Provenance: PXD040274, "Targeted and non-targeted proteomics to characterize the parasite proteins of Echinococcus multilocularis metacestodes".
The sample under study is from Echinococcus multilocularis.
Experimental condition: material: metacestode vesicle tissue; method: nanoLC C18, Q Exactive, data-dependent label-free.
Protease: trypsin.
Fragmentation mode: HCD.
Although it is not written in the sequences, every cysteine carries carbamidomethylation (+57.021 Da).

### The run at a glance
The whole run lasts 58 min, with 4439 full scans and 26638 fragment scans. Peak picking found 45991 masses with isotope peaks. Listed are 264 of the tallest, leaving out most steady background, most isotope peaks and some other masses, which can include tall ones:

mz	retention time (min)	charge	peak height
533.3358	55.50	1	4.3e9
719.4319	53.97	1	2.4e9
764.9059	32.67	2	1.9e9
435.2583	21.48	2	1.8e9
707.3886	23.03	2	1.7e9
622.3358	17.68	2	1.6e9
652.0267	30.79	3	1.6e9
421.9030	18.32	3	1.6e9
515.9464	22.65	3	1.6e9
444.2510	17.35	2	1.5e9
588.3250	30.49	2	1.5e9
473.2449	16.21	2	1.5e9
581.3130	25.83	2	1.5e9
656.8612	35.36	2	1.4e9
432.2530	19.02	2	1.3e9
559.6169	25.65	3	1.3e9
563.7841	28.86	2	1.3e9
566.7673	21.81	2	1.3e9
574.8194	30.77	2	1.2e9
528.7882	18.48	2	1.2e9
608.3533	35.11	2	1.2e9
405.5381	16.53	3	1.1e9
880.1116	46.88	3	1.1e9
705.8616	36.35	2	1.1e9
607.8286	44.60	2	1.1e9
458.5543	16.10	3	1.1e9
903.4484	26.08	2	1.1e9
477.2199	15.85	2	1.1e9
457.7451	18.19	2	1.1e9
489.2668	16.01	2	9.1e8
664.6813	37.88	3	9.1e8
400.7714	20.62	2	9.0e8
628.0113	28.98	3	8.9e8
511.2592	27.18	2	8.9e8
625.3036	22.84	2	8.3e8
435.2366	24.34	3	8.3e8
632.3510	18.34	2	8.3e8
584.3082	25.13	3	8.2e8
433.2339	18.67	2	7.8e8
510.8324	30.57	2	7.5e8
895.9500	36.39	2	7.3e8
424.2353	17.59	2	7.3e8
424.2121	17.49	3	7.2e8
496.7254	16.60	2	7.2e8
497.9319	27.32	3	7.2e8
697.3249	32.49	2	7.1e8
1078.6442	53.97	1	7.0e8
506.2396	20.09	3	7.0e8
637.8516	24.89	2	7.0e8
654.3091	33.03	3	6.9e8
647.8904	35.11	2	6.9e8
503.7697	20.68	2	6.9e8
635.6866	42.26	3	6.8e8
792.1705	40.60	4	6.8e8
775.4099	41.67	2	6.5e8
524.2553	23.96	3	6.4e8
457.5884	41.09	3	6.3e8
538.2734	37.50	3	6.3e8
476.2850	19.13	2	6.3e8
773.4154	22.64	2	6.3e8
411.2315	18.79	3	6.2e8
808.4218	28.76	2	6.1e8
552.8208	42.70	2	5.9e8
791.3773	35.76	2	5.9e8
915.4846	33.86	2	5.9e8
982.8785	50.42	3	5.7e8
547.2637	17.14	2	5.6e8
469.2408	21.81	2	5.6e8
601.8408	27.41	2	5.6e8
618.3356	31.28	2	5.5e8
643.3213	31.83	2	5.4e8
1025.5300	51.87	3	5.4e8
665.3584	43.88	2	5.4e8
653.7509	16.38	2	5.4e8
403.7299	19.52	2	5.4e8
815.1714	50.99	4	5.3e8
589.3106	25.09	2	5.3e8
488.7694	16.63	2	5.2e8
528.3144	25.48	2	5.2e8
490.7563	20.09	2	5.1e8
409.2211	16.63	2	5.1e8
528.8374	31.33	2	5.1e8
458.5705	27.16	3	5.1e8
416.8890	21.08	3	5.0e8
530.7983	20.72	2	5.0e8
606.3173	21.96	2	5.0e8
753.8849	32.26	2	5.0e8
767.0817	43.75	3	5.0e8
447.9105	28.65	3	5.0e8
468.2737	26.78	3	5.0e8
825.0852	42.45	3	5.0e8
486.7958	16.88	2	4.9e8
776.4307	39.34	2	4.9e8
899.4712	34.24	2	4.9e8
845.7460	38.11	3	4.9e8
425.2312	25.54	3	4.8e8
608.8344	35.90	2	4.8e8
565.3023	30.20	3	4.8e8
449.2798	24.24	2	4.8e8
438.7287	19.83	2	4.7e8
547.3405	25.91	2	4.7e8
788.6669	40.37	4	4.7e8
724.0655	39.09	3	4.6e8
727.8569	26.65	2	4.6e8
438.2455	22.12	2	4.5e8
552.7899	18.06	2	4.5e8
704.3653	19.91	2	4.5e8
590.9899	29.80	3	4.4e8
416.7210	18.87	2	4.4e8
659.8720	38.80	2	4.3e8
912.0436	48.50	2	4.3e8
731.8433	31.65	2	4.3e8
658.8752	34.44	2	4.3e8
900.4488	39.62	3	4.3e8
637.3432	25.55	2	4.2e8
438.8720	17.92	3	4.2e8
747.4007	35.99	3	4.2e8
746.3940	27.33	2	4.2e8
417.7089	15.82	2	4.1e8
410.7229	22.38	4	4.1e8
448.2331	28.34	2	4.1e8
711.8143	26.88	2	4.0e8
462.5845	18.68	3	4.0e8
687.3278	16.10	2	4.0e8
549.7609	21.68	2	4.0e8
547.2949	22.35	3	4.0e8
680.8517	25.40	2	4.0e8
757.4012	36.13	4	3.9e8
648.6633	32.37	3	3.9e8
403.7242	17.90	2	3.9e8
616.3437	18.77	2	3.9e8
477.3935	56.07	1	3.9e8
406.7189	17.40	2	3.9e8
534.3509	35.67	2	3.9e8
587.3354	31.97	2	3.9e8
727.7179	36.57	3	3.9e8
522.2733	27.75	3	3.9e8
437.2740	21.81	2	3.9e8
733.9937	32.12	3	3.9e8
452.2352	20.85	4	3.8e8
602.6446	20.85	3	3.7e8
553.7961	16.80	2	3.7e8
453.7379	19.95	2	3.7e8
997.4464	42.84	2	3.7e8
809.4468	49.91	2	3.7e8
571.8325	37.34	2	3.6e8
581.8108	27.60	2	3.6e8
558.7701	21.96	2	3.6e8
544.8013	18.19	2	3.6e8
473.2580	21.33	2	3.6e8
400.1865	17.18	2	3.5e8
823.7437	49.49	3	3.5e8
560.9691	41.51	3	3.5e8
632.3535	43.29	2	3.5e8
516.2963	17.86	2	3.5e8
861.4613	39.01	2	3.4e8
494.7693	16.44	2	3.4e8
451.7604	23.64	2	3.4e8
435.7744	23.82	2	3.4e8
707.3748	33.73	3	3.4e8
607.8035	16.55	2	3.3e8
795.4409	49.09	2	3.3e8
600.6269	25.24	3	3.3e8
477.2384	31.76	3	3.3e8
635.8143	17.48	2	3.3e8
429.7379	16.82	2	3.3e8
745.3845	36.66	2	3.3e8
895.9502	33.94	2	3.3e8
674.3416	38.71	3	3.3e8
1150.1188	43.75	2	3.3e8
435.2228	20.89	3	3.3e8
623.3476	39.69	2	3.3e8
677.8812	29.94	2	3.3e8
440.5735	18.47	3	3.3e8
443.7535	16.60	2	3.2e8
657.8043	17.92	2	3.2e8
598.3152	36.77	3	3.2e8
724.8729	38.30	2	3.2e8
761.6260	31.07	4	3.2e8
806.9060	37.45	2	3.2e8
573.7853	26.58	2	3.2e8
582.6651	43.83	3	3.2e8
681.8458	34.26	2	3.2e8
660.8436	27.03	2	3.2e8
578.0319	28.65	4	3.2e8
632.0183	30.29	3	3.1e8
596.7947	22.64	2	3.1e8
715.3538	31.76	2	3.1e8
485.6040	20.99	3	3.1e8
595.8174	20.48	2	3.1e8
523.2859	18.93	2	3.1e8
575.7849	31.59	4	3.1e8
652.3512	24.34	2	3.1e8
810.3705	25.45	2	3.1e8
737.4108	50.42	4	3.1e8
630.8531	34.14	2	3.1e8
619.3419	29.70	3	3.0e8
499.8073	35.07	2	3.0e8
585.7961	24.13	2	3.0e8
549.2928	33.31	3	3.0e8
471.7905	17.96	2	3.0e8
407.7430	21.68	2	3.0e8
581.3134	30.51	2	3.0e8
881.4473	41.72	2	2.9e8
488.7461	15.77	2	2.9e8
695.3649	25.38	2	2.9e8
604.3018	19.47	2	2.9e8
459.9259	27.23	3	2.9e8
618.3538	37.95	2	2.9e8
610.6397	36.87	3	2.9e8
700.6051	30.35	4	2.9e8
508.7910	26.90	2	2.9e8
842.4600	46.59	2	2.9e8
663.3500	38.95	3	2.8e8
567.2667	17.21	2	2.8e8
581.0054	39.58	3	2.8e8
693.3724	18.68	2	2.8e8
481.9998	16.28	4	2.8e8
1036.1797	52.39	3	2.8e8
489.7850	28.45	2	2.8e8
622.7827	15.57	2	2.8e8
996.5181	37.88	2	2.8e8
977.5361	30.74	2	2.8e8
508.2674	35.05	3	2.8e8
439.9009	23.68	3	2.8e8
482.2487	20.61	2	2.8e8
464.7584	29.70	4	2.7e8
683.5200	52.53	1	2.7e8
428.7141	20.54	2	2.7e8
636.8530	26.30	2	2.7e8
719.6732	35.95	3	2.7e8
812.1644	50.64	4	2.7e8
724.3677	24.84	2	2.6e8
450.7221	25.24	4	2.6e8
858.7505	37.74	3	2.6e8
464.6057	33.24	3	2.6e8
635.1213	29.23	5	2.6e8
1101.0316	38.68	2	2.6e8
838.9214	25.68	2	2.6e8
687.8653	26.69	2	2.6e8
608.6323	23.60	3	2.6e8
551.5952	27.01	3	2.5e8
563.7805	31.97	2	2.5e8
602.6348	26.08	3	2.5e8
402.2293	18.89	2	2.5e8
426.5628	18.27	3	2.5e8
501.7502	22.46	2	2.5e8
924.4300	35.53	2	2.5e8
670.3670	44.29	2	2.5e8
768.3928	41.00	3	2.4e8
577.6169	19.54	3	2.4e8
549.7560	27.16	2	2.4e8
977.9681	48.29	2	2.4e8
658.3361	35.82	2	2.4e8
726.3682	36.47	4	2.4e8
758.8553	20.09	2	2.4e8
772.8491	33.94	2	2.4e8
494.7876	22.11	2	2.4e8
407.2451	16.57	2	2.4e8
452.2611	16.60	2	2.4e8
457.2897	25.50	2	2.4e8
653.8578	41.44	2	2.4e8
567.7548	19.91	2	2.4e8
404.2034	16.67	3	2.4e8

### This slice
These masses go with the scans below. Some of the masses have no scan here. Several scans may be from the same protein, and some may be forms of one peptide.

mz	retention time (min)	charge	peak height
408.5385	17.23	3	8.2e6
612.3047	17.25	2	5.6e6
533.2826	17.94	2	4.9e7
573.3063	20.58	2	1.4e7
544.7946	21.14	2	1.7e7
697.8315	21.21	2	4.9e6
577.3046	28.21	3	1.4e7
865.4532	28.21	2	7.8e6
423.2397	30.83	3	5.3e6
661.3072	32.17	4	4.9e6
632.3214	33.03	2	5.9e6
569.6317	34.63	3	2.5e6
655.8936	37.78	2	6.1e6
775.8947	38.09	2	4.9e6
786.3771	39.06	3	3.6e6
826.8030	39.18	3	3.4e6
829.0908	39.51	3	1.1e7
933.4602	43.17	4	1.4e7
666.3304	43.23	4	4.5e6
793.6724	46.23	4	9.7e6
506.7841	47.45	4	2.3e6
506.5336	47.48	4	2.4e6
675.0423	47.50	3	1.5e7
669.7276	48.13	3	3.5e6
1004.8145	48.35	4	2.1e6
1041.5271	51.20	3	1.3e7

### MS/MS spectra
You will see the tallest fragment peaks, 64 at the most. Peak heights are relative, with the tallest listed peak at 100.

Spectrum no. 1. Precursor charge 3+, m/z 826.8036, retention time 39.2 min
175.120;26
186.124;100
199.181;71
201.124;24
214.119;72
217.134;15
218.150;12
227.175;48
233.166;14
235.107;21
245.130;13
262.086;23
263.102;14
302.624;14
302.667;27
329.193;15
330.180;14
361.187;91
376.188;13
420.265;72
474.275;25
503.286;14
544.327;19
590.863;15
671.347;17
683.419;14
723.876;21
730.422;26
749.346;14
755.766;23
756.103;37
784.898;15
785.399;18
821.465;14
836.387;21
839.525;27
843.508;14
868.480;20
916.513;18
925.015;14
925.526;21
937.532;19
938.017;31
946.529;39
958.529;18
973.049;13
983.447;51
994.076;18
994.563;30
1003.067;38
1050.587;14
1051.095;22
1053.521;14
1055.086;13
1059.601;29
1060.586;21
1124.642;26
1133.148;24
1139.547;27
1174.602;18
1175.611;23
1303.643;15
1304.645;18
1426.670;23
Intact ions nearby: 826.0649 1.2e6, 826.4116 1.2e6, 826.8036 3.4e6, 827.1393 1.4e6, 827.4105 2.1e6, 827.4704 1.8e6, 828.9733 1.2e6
Candidate sequences:
#1 NVFIIGATNRPDIIDGAILRPGR (confidence 90%)
Source protein: vesicle-fusing ATPase (EmuJ_000471600, A0A068XZ47)
Explained peaks: 175.120 = y1, 186.124 = a2, 199.181 = internal-II-28, 214.119 = b2, 227.175 = internal-II, 329.193 = y3, 361.187 = b3, 420.265 = y8(2+), 474.275 = b4, 590.863 = y11(2+), 755.766 = y21(3+), 756.103 = y21(3+) isotope, 839.525 = y8, 937.532 = y9-17, 938.017 = y18-17(2+), 946.529 = y18(2+), 994.076 = y19-18(2+), 994.563 = y19-17(2+), 1003.067 = y19(2+), 1051.095 = y20-17(2+), 1059.601 = y20(2+), 1124.642 = y21-17(2+), 1133.148 = y21(2+)

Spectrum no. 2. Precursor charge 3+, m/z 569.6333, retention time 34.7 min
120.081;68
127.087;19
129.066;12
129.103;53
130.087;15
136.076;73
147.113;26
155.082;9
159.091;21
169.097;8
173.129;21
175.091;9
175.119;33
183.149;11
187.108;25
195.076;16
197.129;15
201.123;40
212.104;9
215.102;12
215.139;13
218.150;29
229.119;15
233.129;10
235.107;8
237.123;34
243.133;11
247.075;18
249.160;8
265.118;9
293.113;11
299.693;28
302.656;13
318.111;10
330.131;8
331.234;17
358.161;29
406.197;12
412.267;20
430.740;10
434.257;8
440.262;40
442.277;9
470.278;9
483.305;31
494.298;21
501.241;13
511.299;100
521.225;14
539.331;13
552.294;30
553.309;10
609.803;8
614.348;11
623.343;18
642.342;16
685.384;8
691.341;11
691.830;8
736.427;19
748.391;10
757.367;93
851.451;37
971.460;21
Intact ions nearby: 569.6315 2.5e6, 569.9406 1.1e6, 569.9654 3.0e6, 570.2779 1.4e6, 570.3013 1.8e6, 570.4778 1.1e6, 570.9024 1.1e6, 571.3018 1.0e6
Candidate sequences:
#1 RSPVAMDVDIEYLAK (confidence 99%)
Source protein: vesicle-fusing ATPase (EmuJ_000471600, A0A068XZ47)
Explained peaks: 129.103 = y1-18, 130.087 = y1-17, 136.076 = imm. Y, 147.113 = y1, 187.108 = internal-DV-28, 197.129 = internal-PV, 201.123 = y2-17, 215.102 = internal-DV, 215.139 = internal-IE-28, 218.150 = y2, 229.119 = internal-DI, 243.133 = internal-IE, 247.075 = internal-MD, 265.118 = internal-EY-28, 293.113 = internal-EY, 318.111 = internal-AMD, 330.131 = internal-DVD, 331.234 = y3, 358.161 = internal-DIE, 406.197 = internal-IEY, 412.267 = a4, 440.262 = b4, 483.305 = a5, 494.298 = y4, 511.299 = b5, 521.225 = internal-DIEY, 614.348 = a6, 623.343 = y5, 642.342 = b6, 736.427 = y6, 757.367 = b7, 851.451 = y7, 971.460 = b9

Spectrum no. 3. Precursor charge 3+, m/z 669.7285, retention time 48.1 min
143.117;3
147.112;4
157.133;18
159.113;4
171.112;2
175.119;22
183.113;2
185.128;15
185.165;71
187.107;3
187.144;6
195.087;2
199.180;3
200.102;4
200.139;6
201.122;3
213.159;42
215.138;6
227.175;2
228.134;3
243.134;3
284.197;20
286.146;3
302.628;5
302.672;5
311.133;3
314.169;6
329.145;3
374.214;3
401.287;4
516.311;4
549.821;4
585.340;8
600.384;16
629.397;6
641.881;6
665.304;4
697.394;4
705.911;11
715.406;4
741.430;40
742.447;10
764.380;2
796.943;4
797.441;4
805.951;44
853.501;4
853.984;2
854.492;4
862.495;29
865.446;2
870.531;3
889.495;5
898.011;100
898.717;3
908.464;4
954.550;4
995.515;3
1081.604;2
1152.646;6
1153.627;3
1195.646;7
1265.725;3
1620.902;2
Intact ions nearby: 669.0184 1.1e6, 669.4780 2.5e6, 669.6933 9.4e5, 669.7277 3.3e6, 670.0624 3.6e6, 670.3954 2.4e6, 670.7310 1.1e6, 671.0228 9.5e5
Candidate sequences:
#1 VIALEAQLANLRDLLAQR (confidence 99%)
Source protein: COP9 signalosome complex subunit 4 (EmuJ_000688950, A0A068Y3M9)
Explained peaks: 157.133 = internal-IA-28, 175.119 = y1, 185.128 = internal-IA, 185.165 = a2, 199.180 = internal-LL-28, 200.102 = internal-AQ, 200.139 = internal-NL-28, 213.159 = b2, 215.138 = internal-LE-28, 227.175 = internal-LL, 228.134 = internal-NL, 243.134 = internal-LE, 284.197 = b3, 311.133 = internal-EAQ-18, 314.169 = internal-ALE, 329.145 = internal-EAQ, 374.214 = y3, 549.821 = y9(2+), 585.340 = y10(2+), 600.384 = y5, 641.881 = y11(2+), 697.394 = y6-18, 705.911 = y12(2+), 715.406 = y6, 741.430 = y13(2+), 796.943 = y14-18(2+), 797.441 = y14-17(2+), 805.951 = y14(2+), 853.501 = y7-18, 853.984 = y15-17(2+), 854.492 = y15-17(2+) isotope, 862.495 = y15(2+), 889.495 = y16-17(2+), 898.011 = y16(2+), 954.550 = y17(2+), 1081.604 = y9-17, 1152.646 = y10-17, 1265.725 = y11-17

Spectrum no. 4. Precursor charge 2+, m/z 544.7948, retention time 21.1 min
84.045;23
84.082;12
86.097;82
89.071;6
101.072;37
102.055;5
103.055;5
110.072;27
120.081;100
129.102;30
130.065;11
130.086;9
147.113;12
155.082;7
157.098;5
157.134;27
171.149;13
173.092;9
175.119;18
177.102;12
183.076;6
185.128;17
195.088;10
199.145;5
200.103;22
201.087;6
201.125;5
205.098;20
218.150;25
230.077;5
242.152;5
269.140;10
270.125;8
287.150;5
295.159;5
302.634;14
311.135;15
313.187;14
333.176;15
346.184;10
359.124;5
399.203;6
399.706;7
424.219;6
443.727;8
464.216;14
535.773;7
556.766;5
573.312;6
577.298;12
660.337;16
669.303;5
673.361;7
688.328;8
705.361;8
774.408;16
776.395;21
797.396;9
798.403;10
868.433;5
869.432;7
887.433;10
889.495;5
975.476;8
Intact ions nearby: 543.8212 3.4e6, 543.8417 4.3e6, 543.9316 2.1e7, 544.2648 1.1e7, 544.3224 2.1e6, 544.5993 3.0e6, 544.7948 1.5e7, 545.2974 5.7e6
Candidate sequences:
#1 IAQAQLMDAK (confidence 99%)
Source protein: COP9 signalosome complex subunit 4 (EmuJ_000688950, A0A068Y3M9)
Explained peaks: 84.045 = imm. Q-17, 84.082 = imm. K-17, 86.097 = imm. L/I, 101.072 = imm. Q, 129.102 = y1-18, 130.086 = y1-17, 147.113 = y1, 157.134 = a2, 185.128 = b2, 201.125 = y2-17, 218.150 = y2, 313.187 = b3, 333.176 = y3, 443.727 = y8-18(2+), 464.216 = y4, 577.298 = y5, 688.328 = y6-17, 705.361 = y6, 776.395 = y7, 887.433 = y8-17, 975.476 = y9

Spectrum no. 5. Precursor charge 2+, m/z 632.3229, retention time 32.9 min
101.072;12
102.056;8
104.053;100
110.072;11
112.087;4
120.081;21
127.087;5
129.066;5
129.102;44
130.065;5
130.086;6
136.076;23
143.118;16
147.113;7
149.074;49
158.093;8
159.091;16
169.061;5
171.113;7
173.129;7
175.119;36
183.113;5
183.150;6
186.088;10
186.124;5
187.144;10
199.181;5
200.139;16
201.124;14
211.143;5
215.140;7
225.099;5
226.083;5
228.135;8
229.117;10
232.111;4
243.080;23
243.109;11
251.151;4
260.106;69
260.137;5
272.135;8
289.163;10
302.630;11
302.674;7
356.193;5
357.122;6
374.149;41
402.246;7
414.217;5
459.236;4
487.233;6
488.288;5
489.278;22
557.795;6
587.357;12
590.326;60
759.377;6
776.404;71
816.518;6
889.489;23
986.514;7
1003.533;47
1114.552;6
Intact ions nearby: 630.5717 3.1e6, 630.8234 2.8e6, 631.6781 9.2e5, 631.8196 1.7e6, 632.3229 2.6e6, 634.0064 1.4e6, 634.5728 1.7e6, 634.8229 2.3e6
Candidate sequences:
#1 MQNLWTSLNR via the M+1 peak (confidence 99%)
Source protein: COP9 signalosome complex subunit 4 (EmuJ_000688950, A0A068Y3M9)
Explained peaks: 101.072 = imm. Q, 104.053 = imm. M, 112.087 = imm. R-17, 158.093 = y1-17, 159.091 = imm. W, 173.129 = internal-SL-28, 175.119 = y1, 183.113 = internal-SL-18, 200.139 = internal-NL-28, 201.124 = internal-SL, 228.135 = internal-NL, 232.111 = a2, 243.080 = b2-17, 243.109 = internal-QN, 260.106 = b2, 272.135 = y2-17, 289.163 = y2, 356.193 = internal-QNL, 357.122 = b3-17, 374.149 = b3, 402.246 = y3, 414.217 = internal-NLW, 459.236 = a4, 487.233 = b4, 489.278 = y4, 590.326 = y5, 759.377 = y6-17, 776.404 = y6, 889.489 = y7, 986.514 = y8-17, 1003.533 = y8

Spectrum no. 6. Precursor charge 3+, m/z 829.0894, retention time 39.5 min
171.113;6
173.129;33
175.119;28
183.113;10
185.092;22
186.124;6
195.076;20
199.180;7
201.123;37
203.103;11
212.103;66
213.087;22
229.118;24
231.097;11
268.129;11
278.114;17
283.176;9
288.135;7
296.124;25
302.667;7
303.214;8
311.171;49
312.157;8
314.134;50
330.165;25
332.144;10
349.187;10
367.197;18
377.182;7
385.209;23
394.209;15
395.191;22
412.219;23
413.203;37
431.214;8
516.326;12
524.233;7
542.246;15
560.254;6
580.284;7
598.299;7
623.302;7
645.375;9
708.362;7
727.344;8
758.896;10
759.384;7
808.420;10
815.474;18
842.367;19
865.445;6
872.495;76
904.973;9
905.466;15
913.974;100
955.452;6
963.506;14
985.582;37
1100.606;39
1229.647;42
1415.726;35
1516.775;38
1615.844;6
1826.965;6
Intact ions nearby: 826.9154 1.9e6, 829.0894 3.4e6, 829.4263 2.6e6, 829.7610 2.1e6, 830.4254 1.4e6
Candidate sequences:
#1 ETTVEVPNVTWEDIGGLENVKR (confidence 99%)
Source protein: vesicle-fusing ATPase (EmuJ_000471600, A0A068XZ47)
Explained peaks: 171.113 = internal-IG, 173.129 = internal-TV-28, 175.119 = y1, 183.113 = internal-TV-18, 201.123 = internal-TV, 203.103 = a2, 212.103 = internal-PN, 213.087 = b2-18, 229.118 = internal-VE, 231.097 = b2, 288.135 = internal-TW, 303.214 = y2, 311.171 = internal-VPN, 312.157 = internal-TVE-18, 314.134 = b3-18, 330.165 = internal-TVE, 332.144 = b3, 412.219 = internal-PNVT, 413.203 = b4-18, 431.214 = b4, 516.326 = y4, 542.246 = b5-18, 560.254 = b5, 598.299 = internal-PNVTW, 708.362 = y12(2+), 727.344 = internal-PNVTWE, 758.896 = y13(2+), 808.420 = y14(2+), 815.474 = y7, 865.445 = y15(2+), 872.495 = y8, 904.973 = y16-18(2+), 905.466 = y16-17(2+), 913.974 = y16(2+), 963.506 = y17(2+), 985.582 = y9, 1100.606 = y10, 1229.647 = y11, 1415.726 = y12, 1516.775 = y13, 1615.844 = y14

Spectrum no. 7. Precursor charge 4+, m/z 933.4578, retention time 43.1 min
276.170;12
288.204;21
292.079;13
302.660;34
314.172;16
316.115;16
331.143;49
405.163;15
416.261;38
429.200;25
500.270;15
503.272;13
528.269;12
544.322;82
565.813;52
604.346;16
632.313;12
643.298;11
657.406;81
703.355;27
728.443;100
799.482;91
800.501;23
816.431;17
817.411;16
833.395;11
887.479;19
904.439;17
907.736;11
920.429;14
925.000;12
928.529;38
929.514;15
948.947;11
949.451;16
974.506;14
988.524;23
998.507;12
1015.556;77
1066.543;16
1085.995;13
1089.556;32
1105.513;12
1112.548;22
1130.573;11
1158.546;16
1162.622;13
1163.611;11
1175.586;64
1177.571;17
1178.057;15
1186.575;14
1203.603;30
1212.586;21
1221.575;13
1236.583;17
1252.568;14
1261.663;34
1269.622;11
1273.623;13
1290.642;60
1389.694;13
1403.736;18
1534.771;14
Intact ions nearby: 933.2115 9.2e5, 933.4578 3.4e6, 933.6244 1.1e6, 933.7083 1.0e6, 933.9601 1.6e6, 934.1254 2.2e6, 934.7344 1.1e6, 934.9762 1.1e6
Candidate sequences:
#1 LAEDVDLEQIANDAHGHVGADLASLCSEAALQQIR via the M+1 peak (confidence 85%)
Source protein: vesicle-fusing ATPase (EmuJ_000471600, A0A068XZ47)
Explained peaks: 288.204 = y2, 314.172 = b3, 316.115 = internal-AED, 416.261 = y3, 429.200 = b4, 500.270 = a5, 528.269 = b5, 544.322 = y4, 643.298 = b6, 657.406 = y5, 728.443 = y6, 799.482 = y7, 928.529 = y8, 1015.556 = y9, 1085.995 = b21(2+), 1105.513 = b32(3+), 1158.546 = y10-17, 1175.586 = y10, 1178.057 = b23(2+), 1212.586 = b24-18(2+), 1221.575 = b24(2+), 1269.622 = b25-17(2+)

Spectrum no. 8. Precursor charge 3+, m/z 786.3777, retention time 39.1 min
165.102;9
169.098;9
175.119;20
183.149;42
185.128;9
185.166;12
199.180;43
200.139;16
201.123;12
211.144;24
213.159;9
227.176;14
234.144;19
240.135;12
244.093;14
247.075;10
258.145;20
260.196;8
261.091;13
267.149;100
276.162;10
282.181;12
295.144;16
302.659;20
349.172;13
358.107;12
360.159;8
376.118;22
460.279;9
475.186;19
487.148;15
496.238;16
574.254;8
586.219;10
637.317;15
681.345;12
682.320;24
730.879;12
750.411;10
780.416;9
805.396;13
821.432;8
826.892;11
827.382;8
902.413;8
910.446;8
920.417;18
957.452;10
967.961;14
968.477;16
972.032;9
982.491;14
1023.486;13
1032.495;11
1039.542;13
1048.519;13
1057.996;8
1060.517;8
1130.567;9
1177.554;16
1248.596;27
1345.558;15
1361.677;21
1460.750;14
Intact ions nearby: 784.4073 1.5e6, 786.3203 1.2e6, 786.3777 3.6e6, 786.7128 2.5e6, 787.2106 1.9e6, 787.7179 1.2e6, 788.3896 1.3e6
Candidate sequences:
#1 FFQDMEVVLAEKDSEEALEK (confidence 99%)
Source protein: COP9 signalosome complex subunit 4 (EmuJ_000688950, A0A068Y3M9)
Explained peaks: 258.145 = y2-18, 267.149 = a2, 295.144 = b2, 358.107 = internal-DME-18, 360.159 = internal-MEV, 376.118 = internal-DME, 460.279 = y4, 475.186 = internal-DMEV, 681.345 = y12(2+), 730.879 = y13(2+), 780.416 = y14(2+), 805.396 = y7, 902.413 = y8-18, 910.446 = y16(2+), 920.417 = y8, 967.961 = y17(2+), 1023.486 = y18-17(2+), 1032.495 = b18-18(2+), 1048.519 = y9, 1177.554 = y10, 1248.596 = y11, 1361.677 = y12, 1460.750 = y13

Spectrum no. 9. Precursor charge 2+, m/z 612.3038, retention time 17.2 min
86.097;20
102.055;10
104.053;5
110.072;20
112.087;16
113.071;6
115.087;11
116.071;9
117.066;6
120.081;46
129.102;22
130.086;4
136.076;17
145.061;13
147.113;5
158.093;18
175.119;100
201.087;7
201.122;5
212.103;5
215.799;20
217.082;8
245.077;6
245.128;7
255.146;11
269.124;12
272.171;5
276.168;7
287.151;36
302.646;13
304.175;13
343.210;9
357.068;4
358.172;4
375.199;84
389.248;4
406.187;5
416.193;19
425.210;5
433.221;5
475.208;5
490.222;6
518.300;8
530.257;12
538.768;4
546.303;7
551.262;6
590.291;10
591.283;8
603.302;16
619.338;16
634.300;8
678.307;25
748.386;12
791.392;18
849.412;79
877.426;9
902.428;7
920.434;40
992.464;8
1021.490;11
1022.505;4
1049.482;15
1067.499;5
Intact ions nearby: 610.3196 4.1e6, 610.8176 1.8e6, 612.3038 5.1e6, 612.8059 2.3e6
Candidate sequences:
#1 FREISTDAER (confidence 99%)
Source protein: COP9 signalosome complex subunit 4 (EmuJ_000688950, A0A068Y3M9)
Explained peaks: 86.097 = imm. L/I, 102.055 = imm. E, 112.087 = imm. R-17, 120.081 = imm. F, 158.093 = y1-17, 175.119 = y1, 201.087 = internal-AE, 201.122 = internal-IS, 217.082 = internal-TD, 287.151 = b2-17, 304.175 = b2, 358.172 = y3-17, 375.199 = y3, 416.193 = b3-17, 425.210 = b7(2+), 433.221 = b3, 490.222 = y4, 530.257 = y9-17(2+), 538.768 = y9(2+), 546.303 = b4, 591.283 = y5, 603.302 = precursor-18(2+), 678.307 = y6, 791.392 = y7, 849.412 = b7, 902.428 = b8-18, 920.434 = b8, 1021.490 = a9, 1049.482 = b9

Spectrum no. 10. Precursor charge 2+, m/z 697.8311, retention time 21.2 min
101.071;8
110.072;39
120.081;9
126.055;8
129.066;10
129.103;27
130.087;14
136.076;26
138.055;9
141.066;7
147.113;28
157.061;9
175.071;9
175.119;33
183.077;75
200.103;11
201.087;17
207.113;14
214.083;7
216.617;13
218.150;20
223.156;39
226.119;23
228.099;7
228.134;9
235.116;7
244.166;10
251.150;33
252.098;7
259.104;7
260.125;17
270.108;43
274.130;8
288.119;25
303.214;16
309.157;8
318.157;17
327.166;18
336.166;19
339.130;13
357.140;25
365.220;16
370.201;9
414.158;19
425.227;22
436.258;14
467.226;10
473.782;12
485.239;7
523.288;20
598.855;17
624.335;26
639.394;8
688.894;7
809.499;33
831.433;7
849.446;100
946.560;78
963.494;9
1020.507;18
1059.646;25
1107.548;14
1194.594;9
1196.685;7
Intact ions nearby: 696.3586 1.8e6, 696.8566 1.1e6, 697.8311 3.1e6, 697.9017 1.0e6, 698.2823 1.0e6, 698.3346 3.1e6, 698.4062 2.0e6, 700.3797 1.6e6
Candidate sequences:
#1 [Acetyl]-SASSGNPQTSAFAK (confidence 99%)
Source protein: vesicle-fusing ATPase (EmuJ_000471600, A0A068XZ47)
Explained peaks: 101.071 = imm. Q, 120.081 = imm. F, 129.103 = y1-18, 130.087 = y1-17, 147.113 = y1, 157.061 = internal-SS-18, 175.071 = internal-SS, 183.077 = b2-18, 201.087 = b2, 218.150 = y2, 226.119 = internal-PQ, 259.104 = internal-SGN, 260.125 = a3, 270.108 = b3-18, 288.119 = b3, 309.157 = internal-PQT-18, 327.166 = internal-PQT, 357.140 = b4-18, 365.220 = y3, 414.158 = b5-18, 425.227 = y8(2+), 436.258 = y4, 485.239 = internal-PQTSA, 523.288 = y5, 624.335 = y6, 831.433 = y8-18, 849.446 = y8, 963.494 = y9, 1020.507 = y10, 1107.548 = y11
Probable second peptide in the scan: TPHIHGITHLIR [z=2] - 175.119 = y1, 336.166 = b3, 639.394 = y5, 809.499 = y7, 946.560 = y8, 1059.646 = y9

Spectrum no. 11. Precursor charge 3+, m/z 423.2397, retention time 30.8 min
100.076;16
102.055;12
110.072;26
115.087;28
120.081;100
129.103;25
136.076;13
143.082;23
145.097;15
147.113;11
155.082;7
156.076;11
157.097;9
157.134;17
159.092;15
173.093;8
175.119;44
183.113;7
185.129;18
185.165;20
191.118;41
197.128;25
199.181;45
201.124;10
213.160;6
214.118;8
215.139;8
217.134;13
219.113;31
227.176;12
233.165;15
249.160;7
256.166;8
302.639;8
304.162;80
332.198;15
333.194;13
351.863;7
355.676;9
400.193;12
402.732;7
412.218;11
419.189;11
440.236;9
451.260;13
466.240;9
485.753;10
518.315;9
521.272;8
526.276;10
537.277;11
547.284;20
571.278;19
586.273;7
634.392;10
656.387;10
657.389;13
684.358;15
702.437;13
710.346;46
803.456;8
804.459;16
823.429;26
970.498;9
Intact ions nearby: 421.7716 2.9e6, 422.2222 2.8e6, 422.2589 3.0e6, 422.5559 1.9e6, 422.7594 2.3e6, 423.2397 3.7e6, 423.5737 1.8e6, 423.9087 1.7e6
Candidate sequences:
#1 LLAFLYKDER (confidence 99%)
Source protein: COP9 signalosome complex subunit 4 (EmuJ_000688950, A0A068Y3M9)
Explained peaks: 102.055 = imm. E, 120.081 = imm. F, 136.076 = imm. Y, 175.119 = y1, 199.181 = a2, 227.176 = b2, 304.162 = y2, 332.198 = internal-LAF, 355.676 = y5(2+), 412.218 = y6(2+), 419.189 = y3, 485.753 = y7(2+), 521.272 = y8(2+), 547.284 = y4, 710.346 = y5, 823.429 = y6, 970.498 = y7

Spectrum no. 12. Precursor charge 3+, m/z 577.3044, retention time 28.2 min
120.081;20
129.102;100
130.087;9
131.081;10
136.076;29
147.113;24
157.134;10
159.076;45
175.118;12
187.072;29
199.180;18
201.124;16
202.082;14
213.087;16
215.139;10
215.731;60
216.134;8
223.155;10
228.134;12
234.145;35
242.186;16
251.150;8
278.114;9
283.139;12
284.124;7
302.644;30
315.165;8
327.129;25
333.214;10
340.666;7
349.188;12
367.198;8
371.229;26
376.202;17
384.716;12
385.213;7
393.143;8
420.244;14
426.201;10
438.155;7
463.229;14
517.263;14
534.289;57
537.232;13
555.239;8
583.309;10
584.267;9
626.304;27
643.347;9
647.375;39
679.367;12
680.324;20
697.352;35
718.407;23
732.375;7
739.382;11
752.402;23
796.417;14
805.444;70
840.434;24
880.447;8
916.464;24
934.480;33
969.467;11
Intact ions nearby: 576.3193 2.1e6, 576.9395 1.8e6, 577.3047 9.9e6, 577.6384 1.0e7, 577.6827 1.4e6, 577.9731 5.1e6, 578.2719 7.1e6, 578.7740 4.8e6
Candidate sequences:
#1 LKEPDNVESAINSVSK (confidence 99%)
Source protein: COP9 signalosome complex subunit 4 (EmuJ_000688950, A0A068Y3M9)
Explained peaks: 129.102 = y1-18, 130.087 = y1-17, 147.113 = y1, 216.134 = y2-18, 234.145 = y2, 242.186 = b2, 315.165 = internal-INS, 327.129 = internal-PDN, 333.214 = y3, 340.666 = b6-17(2+), 371.229 = b3, 420.244 = y4, 426.201 = internal-PDNV, 463.229 = b8(2+), 517.263 = y5-17, 534.289 = y5, 555.239 = internal-PDNVE, 583.309 = b5, 647.375 = y6, 680.324 = b6-17, 697.352 = b6, 718.407 = y7, 796.417 = b7, 805.444 = y8, 916.464 = y9-18, 934.480 = y9
Probable second peptide in the scan: DAETLYNAMK [z=2] - 187.072 = b2, 349.188 = y3, 739.382 = y6, 840.434 = y7, 969.467 = y8

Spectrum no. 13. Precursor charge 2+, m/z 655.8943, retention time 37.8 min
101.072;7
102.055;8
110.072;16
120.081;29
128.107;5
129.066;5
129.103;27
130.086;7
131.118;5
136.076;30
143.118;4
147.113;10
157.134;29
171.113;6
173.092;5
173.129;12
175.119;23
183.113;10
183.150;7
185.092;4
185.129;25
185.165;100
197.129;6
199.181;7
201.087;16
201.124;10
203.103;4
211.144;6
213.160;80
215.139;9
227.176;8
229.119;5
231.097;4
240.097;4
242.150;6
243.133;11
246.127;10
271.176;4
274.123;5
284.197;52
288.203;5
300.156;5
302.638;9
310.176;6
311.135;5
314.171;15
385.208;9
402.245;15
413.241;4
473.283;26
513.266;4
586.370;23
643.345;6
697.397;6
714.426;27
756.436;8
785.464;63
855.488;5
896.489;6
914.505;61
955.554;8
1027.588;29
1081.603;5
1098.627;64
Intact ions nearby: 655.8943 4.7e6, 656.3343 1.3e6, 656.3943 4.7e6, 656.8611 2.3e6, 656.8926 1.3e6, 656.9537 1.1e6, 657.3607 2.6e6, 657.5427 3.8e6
Compared with scan 3, this peptide measures about 696.39 Da lighter. Recurring here: that scan's b2, b3 and y1.
Candidate sequences:
#1 VIALEAQLANLR (confidence 99%)
Source protein: COP9 signalosome complex subunit 4 (EmuJ_000688950, A0A068Y3M9)
Explained peaks: 101.072 = imm. Q, 102.055 = imm. E, 157.134 = internal-IA-28, 173.092 = internal-EA-28, 175.119 = y1, 185.129 = internal-IA, 185.165 = a2, 201.087 = internal-EA, 213.160 = b2, 215.139 = internal-LE-28, 242.150 = internal-QL, 243.133 = internal-LE, 271.176 = y2-17, 284.197 = b3, 288.203 = y2, 314.171 = internal-ALE, 385.208 = internal-ALEA, 402.245 = y3, 473.283 = y4, 586.370 = y5, 697.397 = y6-17, 714.426 = y6, 785.464 = y7, 896.489 = y8-18, 914.505 = y8, 1027.588 = y9, 1081.603 = y10-17, 1098.627 = y10

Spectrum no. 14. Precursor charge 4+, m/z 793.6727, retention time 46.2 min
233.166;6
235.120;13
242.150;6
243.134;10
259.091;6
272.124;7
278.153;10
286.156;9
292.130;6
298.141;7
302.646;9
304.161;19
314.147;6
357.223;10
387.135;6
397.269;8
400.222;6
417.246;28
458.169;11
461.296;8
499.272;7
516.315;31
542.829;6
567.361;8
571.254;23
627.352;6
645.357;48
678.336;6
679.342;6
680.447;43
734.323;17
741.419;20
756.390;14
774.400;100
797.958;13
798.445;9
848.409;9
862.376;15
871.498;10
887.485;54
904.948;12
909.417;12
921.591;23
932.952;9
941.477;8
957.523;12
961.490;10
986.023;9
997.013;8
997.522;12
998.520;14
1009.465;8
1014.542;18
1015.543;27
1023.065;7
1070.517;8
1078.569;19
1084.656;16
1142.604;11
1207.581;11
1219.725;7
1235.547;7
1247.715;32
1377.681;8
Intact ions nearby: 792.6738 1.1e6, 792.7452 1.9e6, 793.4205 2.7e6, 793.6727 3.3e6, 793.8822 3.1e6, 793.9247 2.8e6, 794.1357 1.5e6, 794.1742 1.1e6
Candidate sequences:
#1 SLRPLLIQYYPHIFGDGGQQLEEVLER via the M+1 peak (confidence 99%)
Source protein: COP9 signalosome complex subunit 4 (EmuJ_000688950, A0A068Y3M9)
Explained peaks: 235.120 = internal-PH, 242.150 = internal-IQ, 243.134 = internal-LE, 259.091 = internal-EE, 292.130 = internal-QY, 304.161 = y2, 314.147 = internal-GQQ, 357.223 = b3, 397.269 = b7(2+), 400.222 = y3-17, 417.246 = y3, 461.296 = b8(2+), 499.272 = y8-18(2+), 516.315 = y4, 542.829 = b9(2+), 567.361 = b5, 627.352 = y5-18, 645.357 = y5, 680.447 = b6, 741.419 = b12(2+), 756.390 = y6-18, 774.400 = y6, 797.958 = b13(2+), 871.498 = b14(2+), 887.485 = y7, 904.948 = y16-18(2+), 921.591 = b8, 957.523 = b16(2+), 986.023 = b17(2+), 998.520 = y8-17, 1014.542 = b18(2+), 1015.543 = y8, 1078.569 = b19(2+), 1084.656 = b9, 1142.604 = b20(2+), 1219.725 = a10, 1247.715 = b10

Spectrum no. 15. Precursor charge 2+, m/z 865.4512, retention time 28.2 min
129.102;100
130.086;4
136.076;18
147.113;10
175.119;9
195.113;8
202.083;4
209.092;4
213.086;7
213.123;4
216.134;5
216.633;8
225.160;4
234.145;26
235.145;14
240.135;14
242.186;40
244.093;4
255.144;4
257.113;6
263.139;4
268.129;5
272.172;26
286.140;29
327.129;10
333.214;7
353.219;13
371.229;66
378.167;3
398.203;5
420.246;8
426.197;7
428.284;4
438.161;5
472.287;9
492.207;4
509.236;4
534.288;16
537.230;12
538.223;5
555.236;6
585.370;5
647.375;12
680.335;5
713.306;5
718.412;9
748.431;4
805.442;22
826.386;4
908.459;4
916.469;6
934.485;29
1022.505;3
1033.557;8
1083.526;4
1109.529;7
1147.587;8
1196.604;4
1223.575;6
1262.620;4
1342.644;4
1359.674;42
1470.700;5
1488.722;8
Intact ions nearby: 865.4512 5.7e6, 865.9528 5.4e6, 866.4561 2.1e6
Same neutral mass as scan 12, at another charge and at about the same time. The peaks in common include that scan's y2, y3, y4, y5, y6, y7, y8 and y9.
Candidate sequences:
#1 LKEPDNVESAINSVSK (confidence 99%)
Source protein: COP9 signalosome complex subunit 4 (EmuJ_000688950, A0A068Y3M9)
Explained peaks: 129.102 = y1-18, 130.086 = y1-17, 147.113 = y1, 202.083 = internal-NS, 213.086 = internal-PD, 216.134 = y2-18, 225.160 = b2-17, 234.145 = y2, 242.186 = b2, 327.129 = internal-PDN, 333.214 = y3, 353.219 = b3-18, 371.229 = b3, 420.246 = y4, 426.197 = internal-PDNV, 534.288 = y5, 647.375 = y6, 680.335 = y13(2+), 718.412 = y7, 805.442 = y8, 916.469 = y9-18, 934.485 = y9, 1033.557 = y10, 1083.526 = b10, 1147.587 = y11, 1196.604 = b11, 1262.620 = y12, 1342.644 = y13-17, 1359.674 = y13, 1470.700 = y14-18, 1488.722 = y14
Probable second peptide in the scan: VYDQNSNCYLTVPR [z=2] - 175.119 = y1, 263.139 = b2, 272.172 = y2, 378.167 = b3, 472.287 = y4, 585.370 = y5, 748.431 = y6, 1022.505 = y8

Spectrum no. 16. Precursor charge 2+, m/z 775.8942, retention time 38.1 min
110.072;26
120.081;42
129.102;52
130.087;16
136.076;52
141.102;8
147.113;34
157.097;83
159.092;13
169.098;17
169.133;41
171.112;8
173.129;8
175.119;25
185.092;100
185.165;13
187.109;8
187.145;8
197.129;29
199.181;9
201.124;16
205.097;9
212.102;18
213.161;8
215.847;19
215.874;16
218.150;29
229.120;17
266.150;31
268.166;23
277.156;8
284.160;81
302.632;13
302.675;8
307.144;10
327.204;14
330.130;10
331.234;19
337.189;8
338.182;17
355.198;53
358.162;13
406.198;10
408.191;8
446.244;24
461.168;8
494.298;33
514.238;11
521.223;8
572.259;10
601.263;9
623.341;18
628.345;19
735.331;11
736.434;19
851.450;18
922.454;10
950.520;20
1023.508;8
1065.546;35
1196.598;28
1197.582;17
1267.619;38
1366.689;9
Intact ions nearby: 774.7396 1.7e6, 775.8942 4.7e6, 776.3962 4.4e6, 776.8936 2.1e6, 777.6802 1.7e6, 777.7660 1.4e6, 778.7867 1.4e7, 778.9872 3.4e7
Compared with scan 2, the neutral mass is about 156.10 Da lighter. Shared peaks include that scan's y1, y2, y3, y4, y5 and y7. Shifted by that mass: scan 2's b4 to 284.160 (b3 here), b5 to 355.198 (b4 here), b7 to 601.263 (b6 here).
Candidate sequences:
#1 SPVAMDVDIEYLAK (confidence 99%)
Source protein: vesicle-fusing ATPase (EmuJ_000471600, A0A068XZ47)
Explained peaks: 129.102 = y1-18, 130.087 = y1-17, 136.076 = imm. Y, 147.113 = y1, 157.097 = a2, 169.133 = internal-PV-28, 171.112 = internal-VA, 185.092 = b2, 197.129 = internal-PV, 201.124 = y2-17, 218.150 = y2, 229.120 = internal-DI, 266.150 = b3-18, 268.166 = internal-PVA, 277.156 = internal-YL, 284.160 = b3, 327.204 = a4, 330.130 = internal-DVD, 331.234 = y3, 337.189 = b4-18, 355.198 = b4, 358.162 = internal-DIE, 406.198 = internal-IEY, 461.168 = internal-MDVD, 494.298 = y4, 521.223 = internal-DIEY, 601.263 = b6, 623.341 = y5, 851.450 = y7, 950.520 = y8, 1065.546 = y9, 1196.598 = y10, 1267.619 = y11, 1366.689 = y12

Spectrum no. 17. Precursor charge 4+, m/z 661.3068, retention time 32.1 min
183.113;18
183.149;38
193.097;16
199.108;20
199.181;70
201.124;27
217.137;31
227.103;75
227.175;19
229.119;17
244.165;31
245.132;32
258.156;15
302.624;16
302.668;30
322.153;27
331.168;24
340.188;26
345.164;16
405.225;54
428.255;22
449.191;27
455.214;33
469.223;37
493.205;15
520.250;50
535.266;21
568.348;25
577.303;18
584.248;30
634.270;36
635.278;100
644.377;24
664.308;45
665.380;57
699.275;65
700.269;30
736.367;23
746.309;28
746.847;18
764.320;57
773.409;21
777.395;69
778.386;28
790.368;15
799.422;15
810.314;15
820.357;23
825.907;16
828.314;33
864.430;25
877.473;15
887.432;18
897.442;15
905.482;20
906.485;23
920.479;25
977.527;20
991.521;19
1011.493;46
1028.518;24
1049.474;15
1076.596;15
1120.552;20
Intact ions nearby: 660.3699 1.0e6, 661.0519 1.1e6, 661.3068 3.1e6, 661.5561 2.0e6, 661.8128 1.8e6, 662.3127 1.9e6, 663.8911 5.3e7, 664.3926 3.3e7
Candidate sequences:
#1 LLQDHEQFKPEIDGYEDDFM[Oxidation]R via the M+1 peak (confidence 90%)
Source protein: Spectrin beta chain (EmuJ_000849000, A0A068YF82)
Explained peaks: 199.181 = a2, 227.175 = b2, 258.156 = y2-64, 322.153 = y2, 340.188 = internal-PEI, 405.225 = y3-64, 455.214 = internal-PEID, 469.223 = y3, 520.250 = y4-64, 584.248 = y4, 635.278 = y5-64, 699.275 = y5, 736.367 = b6, 764.320 = y6-64, 810.314 = y6-18, 825.907 = b14(2+), 828.314 = y6, 864.430 = b7, 1011.493 = b8

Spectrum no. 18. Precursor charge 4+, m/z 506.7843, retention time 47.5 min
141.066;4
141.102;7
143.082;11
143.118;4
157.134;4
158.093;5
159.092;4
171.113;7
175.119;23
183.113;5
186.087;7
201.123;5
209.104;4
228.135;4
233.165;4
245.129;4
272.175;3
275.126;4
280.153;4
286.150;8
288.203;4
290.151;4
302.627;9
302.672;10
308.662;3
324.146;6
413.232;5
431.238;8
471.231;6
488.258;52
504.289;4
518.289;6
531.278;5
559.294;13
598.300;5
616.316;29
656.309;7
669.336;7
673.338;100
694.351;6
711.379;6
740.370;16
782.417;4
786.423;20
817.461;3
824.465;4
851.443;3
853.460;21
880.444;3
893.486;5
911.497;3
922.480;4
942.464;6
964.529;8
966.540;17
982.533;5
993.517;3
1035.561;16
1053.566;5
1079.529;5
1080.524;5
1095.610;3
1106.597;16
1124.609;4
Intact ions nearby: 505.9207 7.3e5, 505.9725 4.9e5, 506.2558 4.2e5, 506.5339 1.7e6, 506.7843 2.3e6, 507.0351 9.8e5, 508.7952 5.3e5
Candidate sequences:
#1 AAFLEHALLSAILGGAGQQR via the M+1 peak (confidence 99%)
Source protein: COP9 signalosome complex subunit 4 (EmuJ_000688950, A0A068Y3M9)
Explained peaks: 143.082 = b2, 143.118 = internal-LG-28, 158.093 = y1-17, 171.113 = internal-LG, 175.119 = y1, 183.113 = internal-LS-18, 186.087 = internal-GQ, 201.123 = internal-LS, 209.104 = internal-HA, 228.135 = internal-LGG, 280.153 = y5(2+), 286.150 = y2-17, 290.151 = b3, 308.662 = y6(2+), 431.238 = y3, 471.231 = y4-17, 488.258 = y4, 518.289 = b10-18(2+), 559.294 = y5, 616.316 = y6, 656.309 = y7-17, 669.336 = b6, 673.338 = y7, 740.370 = b7, 786.423 = y8, 853.460 = b8, 966.540 = b9, 1035.561 = b10-18, 1053.566 = b10, 1106.597 = b11-18, 1124.609 = b11

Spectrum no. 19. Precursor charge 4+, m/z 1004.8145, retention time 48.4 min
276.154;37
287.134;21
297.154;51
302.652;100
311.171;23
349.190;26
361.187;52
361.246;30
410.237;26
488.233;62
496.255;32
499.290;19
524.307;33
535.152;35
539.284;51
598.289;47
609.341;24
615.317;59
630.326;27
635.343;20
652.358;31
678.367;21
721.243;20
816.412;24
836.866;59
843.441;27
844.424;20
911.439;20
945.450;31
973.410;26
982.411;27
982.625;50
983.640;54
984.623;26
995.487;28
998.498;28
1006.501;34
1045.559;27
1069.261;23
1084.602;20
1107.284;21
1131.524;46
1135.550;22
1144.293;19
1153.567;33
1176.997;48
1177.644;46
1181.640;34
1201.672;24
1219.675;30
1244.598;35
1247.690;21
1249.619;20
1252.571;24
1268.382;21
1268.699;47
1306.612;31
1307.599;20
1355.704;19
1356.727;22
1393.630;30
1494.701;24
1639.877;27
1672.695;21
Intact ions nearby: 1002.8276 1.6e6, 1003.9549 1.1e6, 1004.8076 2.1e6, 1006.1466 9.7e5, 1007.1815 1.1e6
Candidate sequences:
#1 NVFIIGATNRPDIIDGAILRPGRLDQLIYIPLPDEK (confidence 50%)
Source protein: vesicle-fusing ATPase (EmuJ_000471600, A0A068XZ47), if the peptide is right
Explained peaks: 276.154 = y2, 361.187 = b3, 488.233 = y4, 1069.261 = b29(3+), 1176.997 = b32(3+), 1181.640 = y32(3+), 1247.690 = b34(3+), 1268.382 = y34(3+), 1639.877 = b15

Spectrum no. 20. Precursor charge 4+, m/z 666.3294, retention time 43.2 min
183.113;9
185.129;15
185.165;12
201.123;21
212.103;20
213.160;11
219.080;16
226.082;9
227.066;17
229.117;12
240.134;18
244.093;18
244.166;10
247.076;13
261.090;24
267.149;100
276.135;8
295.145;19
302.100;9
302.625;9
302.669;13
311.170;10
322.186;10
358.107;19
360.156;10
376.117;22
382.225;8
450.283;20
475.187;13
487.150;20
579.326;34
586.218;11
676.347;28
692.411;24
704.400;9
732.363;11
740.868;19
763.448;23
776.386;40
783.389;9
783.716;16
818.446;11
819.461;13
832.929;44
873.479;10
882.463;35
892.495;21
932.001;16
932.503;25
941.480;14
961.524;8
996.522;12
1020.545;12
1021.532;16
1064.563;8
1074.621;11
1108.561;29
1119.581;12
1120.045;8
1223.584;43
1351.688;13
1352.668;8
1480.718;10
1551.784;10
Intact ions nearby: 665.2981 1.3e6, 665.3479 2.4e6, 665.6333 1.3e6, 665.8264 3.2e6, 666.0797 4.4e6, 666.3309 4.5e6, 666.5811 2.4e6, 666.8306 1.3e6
Candidate sequences:
#1 FFQDMEVVLAEKDSEEALEKFR via the M+2 peak (confidence 98%)
Source protein: COP9 signalosome complex subunit 4 (EmuJ_000688950, A0A068Y3M9)
Explained peaks: 185.129 = internal-LA, 185.165 = internal-VL-28, 201.123 = internal-EV-28, 213.160 = internal-VL, 219.080 = internal-DM-28, 229.117 = internal-EV, 244.093 = internal-QD, 247.076 = internal-DM, 261.090 = internal-ME, 267.149 = a2, 276.135 = internal-FQ, 295.145 = b2, 322.186 = y2, 358.107 = internal-DME-18, 376.117 = internal-DME, 382.225 = y6(2+), 450.283 = y3, 475.187 = internal-DMEV, 579.326 = y4, 676.347 = y11(2+), 692.411 = y5, 740.868 = y12(2+), 763.448 = y6, 776.386 = y13(2+), 832.929 = y14(2+), 882.463 = y15(2+), 892.495 = y7, 932.001 = y16(2+), 932.503 = y16(2+) isotope, 996.522 = y17(2+), 1021.532 = y8, 1108.561 = y9, 1223.584 = y10, 1351.688 = y11, 1480.718 = y12

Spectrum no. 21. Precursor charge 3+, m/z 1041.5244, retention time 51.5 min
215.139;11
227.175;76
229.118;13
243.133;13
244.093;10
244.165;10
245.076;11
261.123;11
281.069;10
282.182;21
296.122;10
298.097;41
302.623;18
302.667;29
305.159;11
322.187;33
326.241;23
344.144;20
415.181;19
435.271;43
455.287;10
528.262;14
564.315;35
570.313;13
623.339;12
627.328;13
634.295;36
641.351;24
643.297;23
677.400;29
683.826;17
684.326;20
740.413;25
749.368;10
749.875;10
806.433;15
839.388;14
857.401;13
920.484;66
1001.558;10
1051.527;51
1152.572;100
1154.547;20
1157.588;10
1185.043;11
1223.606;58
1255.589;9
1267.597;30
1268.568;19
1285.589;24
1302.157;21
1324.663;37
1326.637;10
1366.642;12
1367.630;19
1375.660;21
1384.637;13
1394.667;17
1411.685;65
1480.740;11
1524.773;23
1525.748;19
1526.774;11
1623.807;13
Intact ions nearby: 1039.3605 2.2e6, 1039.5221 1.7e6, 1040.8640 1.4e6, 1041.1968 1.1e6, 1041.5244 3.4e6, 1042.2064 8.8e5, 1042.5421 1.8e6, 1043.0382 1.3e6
Candidate sequences:
#1 LIVEDAVNDDNSVIVLSTATMNELELFR via the M+2 peak (confidence 85%)
Source protein: vesicle-fusing ATPase (EmuJ_000471600, A0A068XZ47)
Explained peaks: 215.139 = internal-EL-28, 227.175 = b2, 229.118 = internal-VE, 243.133 = internal-EL, 244.093 = internal-NE, 245.076 = internal-ED, 305.159 = y2-17, 322.187 = y2, 326.241 = b3, 344.144 = internal-VED, 415.181 = internal-VEDA, 435.271 = y3, 455.287 = b4, 564.315 = y4, 570.313 = b5, 623.339 = b6-18, 641.351 = b6, 677.400 = y5, 740.413 = b7, 806.433 = y6, 920.484 = y7, 1051.527 = y8, 1152.572 = y9, 1223.606 = y10, 1268.568 = b12-17, 1285.589 = b12, 1324.663 = y11, 1366.642 = b13-18, 1367.630 = b13-17, 1394.667 = y12-17, 1411.685 = y12, 1524.773 = y13

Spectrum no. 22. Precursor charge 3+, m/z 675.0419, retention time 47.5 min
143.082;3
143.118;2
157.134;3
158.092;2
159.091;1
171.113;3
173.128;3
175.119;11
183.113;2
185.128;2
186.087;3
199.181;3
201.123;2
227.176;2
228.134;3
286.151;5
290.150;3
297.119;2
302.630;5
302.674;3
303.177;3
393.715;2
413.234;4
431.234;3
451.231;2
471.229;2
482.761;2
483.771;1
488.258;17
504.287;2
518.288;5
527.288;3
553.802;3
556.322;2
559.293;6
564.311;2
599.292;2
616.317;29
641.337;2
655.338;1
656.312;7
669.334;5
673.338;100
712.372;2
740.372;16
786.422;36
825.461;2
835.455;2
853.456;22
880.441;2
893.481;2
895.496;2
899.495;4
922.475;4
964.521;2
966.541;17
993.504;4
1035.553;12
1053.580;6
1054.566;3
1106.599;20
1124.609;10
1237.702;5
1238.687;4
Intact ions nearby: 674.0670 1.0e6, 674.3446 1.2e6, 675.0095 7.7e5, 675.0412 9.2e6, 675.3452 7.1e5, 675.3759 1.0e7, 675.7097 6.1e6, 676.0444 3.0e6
Candidate sequences:
#1 AAFLEHALLSAILGGAGQQR (confidence 99%)
Source protein: COP9 signalosome complex subunit 4 (EmuJ_000688950, A0A068Y3M9)
Explained peaks: 143.082 = b2, 143.118 = internal-LG-28, 157.134 = internal-AL-28, 158.092 = y1-17, 171.113 = internal-LG, 173.128 = internal-LS-28, 175.119 = y1, 183.113 = internal-LS-18, 185.128 = internal-AL, 186.087 = internal-GQ, 199.181 = internal-LL-28, 201.123 = internal-LS, 227.176 = internal-LL, 228.134 = internal-LGG, 286.151 = y2-17, 290.150 = b3, 303.177 = y2, 393.715 = y8(2+), 431.234 = y3, 451.231 = internal-LEHA, 471.229 = y4-17, 483.771 = b9(2+), 488.258 = y4, 518.288 = b10-18(2+), 527.288 = b10(2+), 553.802 = b11-18(2+), 559.293 = y5, 599.292 = y6-17, 616.317 = y6, 641.337 = a6, 656.312 = y7-17, 669.334 = b6, 673.338 = y7, 712.372 = a7, 740.372 = b7, 786.422 = y8, 825.461 = a8, 835.455 = b8-18, 853.456 = b8, 899.495 = y9, 966.541 = b9, 1035.553 = b10-18, 1053.580 = b10, 1106.599 = b11-18, 1124.609 = b11, 1237.702 = b12

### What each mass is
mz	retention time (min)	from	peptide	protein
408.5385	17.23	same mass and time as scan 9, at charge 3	FREISTDAER	COP9 signalosome complex subunit 4 (A0A068Y3M9)
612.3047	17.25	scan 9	FREISTDAER	COP9 signalosome complex subunit 4 (A0A068Y3M9)
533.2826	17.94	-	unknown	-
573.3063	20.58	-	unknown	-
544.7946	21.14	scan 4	IAQAQLMDAK	COP9 signalosome complex subunit 4 (A0A068Y3M9)
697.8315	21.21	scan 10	[Acetyl]-SASSGNPQTSAFAK	vesicle-fusing ATPase (A0A068XZ47)
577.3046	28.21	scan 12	LKEPDNVESAINSVSK	COP9 signalosome complex subunit 4 (A0A068Y3M9)
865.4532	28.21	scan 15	LKEPDNVESAINSVSK	COP9 signalosome complex subunit 4 (A0A068Y3M9)
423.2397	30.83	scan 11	LLAFLYKDER	COP9 signalosome complex subunit 4 (A0A068Y3M9)
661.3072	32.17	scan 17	LLQDHEQFKPEIDGYEDDFM[Oxidation]R via the M+1 peak	Spectrin beta chain (A0A068YF82)
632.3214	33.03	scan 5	MQNLWTSLNR via the M+1 peak	COP9 signalosome complex subunit 4 (A0A068Y3M9)
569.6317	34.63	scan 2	RSPVAMDVDIEYLAK	vesicle-fusing ATPase (A0A068XZ47)
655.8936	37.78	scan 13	VIALEAQLANLR	COP9 signalosome complex subunit 4 (A0A068Y3M9)
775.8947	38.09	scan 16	SPVAMDVDIEYLAK	vesicle-fusing ATPase (A0A068XZ47)
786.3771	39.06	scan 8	FFQDMEVVLAEKDSEEALEK	COP9 signalosome complex subunit 4 (A0A068Y3M9)
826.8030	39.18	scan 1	NVFIIGATNRPDIIDGAILRPGR	vesicle-fusing ATPase (A0A068XZ47)
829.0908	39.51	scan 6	ETTVEVPNVTWEDIGGLENVKR	vesicle-fusing ATPase (A0A068XZ47)
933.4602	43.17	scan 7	LAEDVDLEQIANDAHGHVGADLASLCSEAALQQIR via the M+1 peak	vesicle-fusing ATPase (A0A068XZ47)
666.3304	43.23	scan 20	FFQDMEVVLAEKDSEEALEKFR via the M+2 peak	COP9 signalosome complex subunit 4 (A0A068Y3M9)
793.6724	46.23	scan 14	SLRPLLIQYYPHIFGDGGQQLEEVLER via the M+1 peak	COP9 signalosome complex subunit 4 (A0A068Y3M9)
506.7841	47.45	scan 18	AAFLEHALLSAILGGAGQQR via the M+1 peak	COP9 signalosome complex subunit 4 (A0A068Y3M9)
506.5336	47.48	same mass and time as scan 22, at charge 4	AAFLEHALLSAILGGAGQQR	COP9 signalosome complex subunit 4 (A0A068Y3M9)
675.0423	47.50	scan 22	AAFLEHALLSAILGGAGQQR	COP9 signalosome complex subunit 4 (A0A068Y3M9)
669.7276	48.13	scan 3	VIALEAQLANLRDLLAQR	COP9 signalosome complex subunit 4 (A0A068Y3M9)
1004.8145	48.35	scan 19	NVFIIGATNRPDIIDGAILRPGRLDQLIYIPLPDEK (uncertain)	vesicle-fusing ATPase (A0A068XZ47), if the peptide is right
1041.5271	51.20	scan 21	LIVEDAVNDDNSVIVLSTATMNELELFR via the M+2 peak	vesicle-fusing ATPase (A0A068XZ47)

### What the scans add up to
- Scans 1, 2, 6, 7, 10, 16 and 21: 7 peptides of vesicle-fusing ATPase (EmuJ_000471600, A0A068XZ47). These scans cover residues 2-15, 21-48, 383-417, 459-480, 609-631 and 656-670 of its 796 residues. Scan 19 may belong here too.
- Scans 3, 4, 5, 8, 9, 11, 12, 13, 14, 15, 18, 20 and 22: 11 peptides of COP9 signalosome complex subunit 4 (EmuJ_000688950, A0A068Y3M9). These scans cover residues 7-28, 98-115, 160-175, 191-200, 217-246, 249-258, 284-310 and 382-391 of its 412 residues.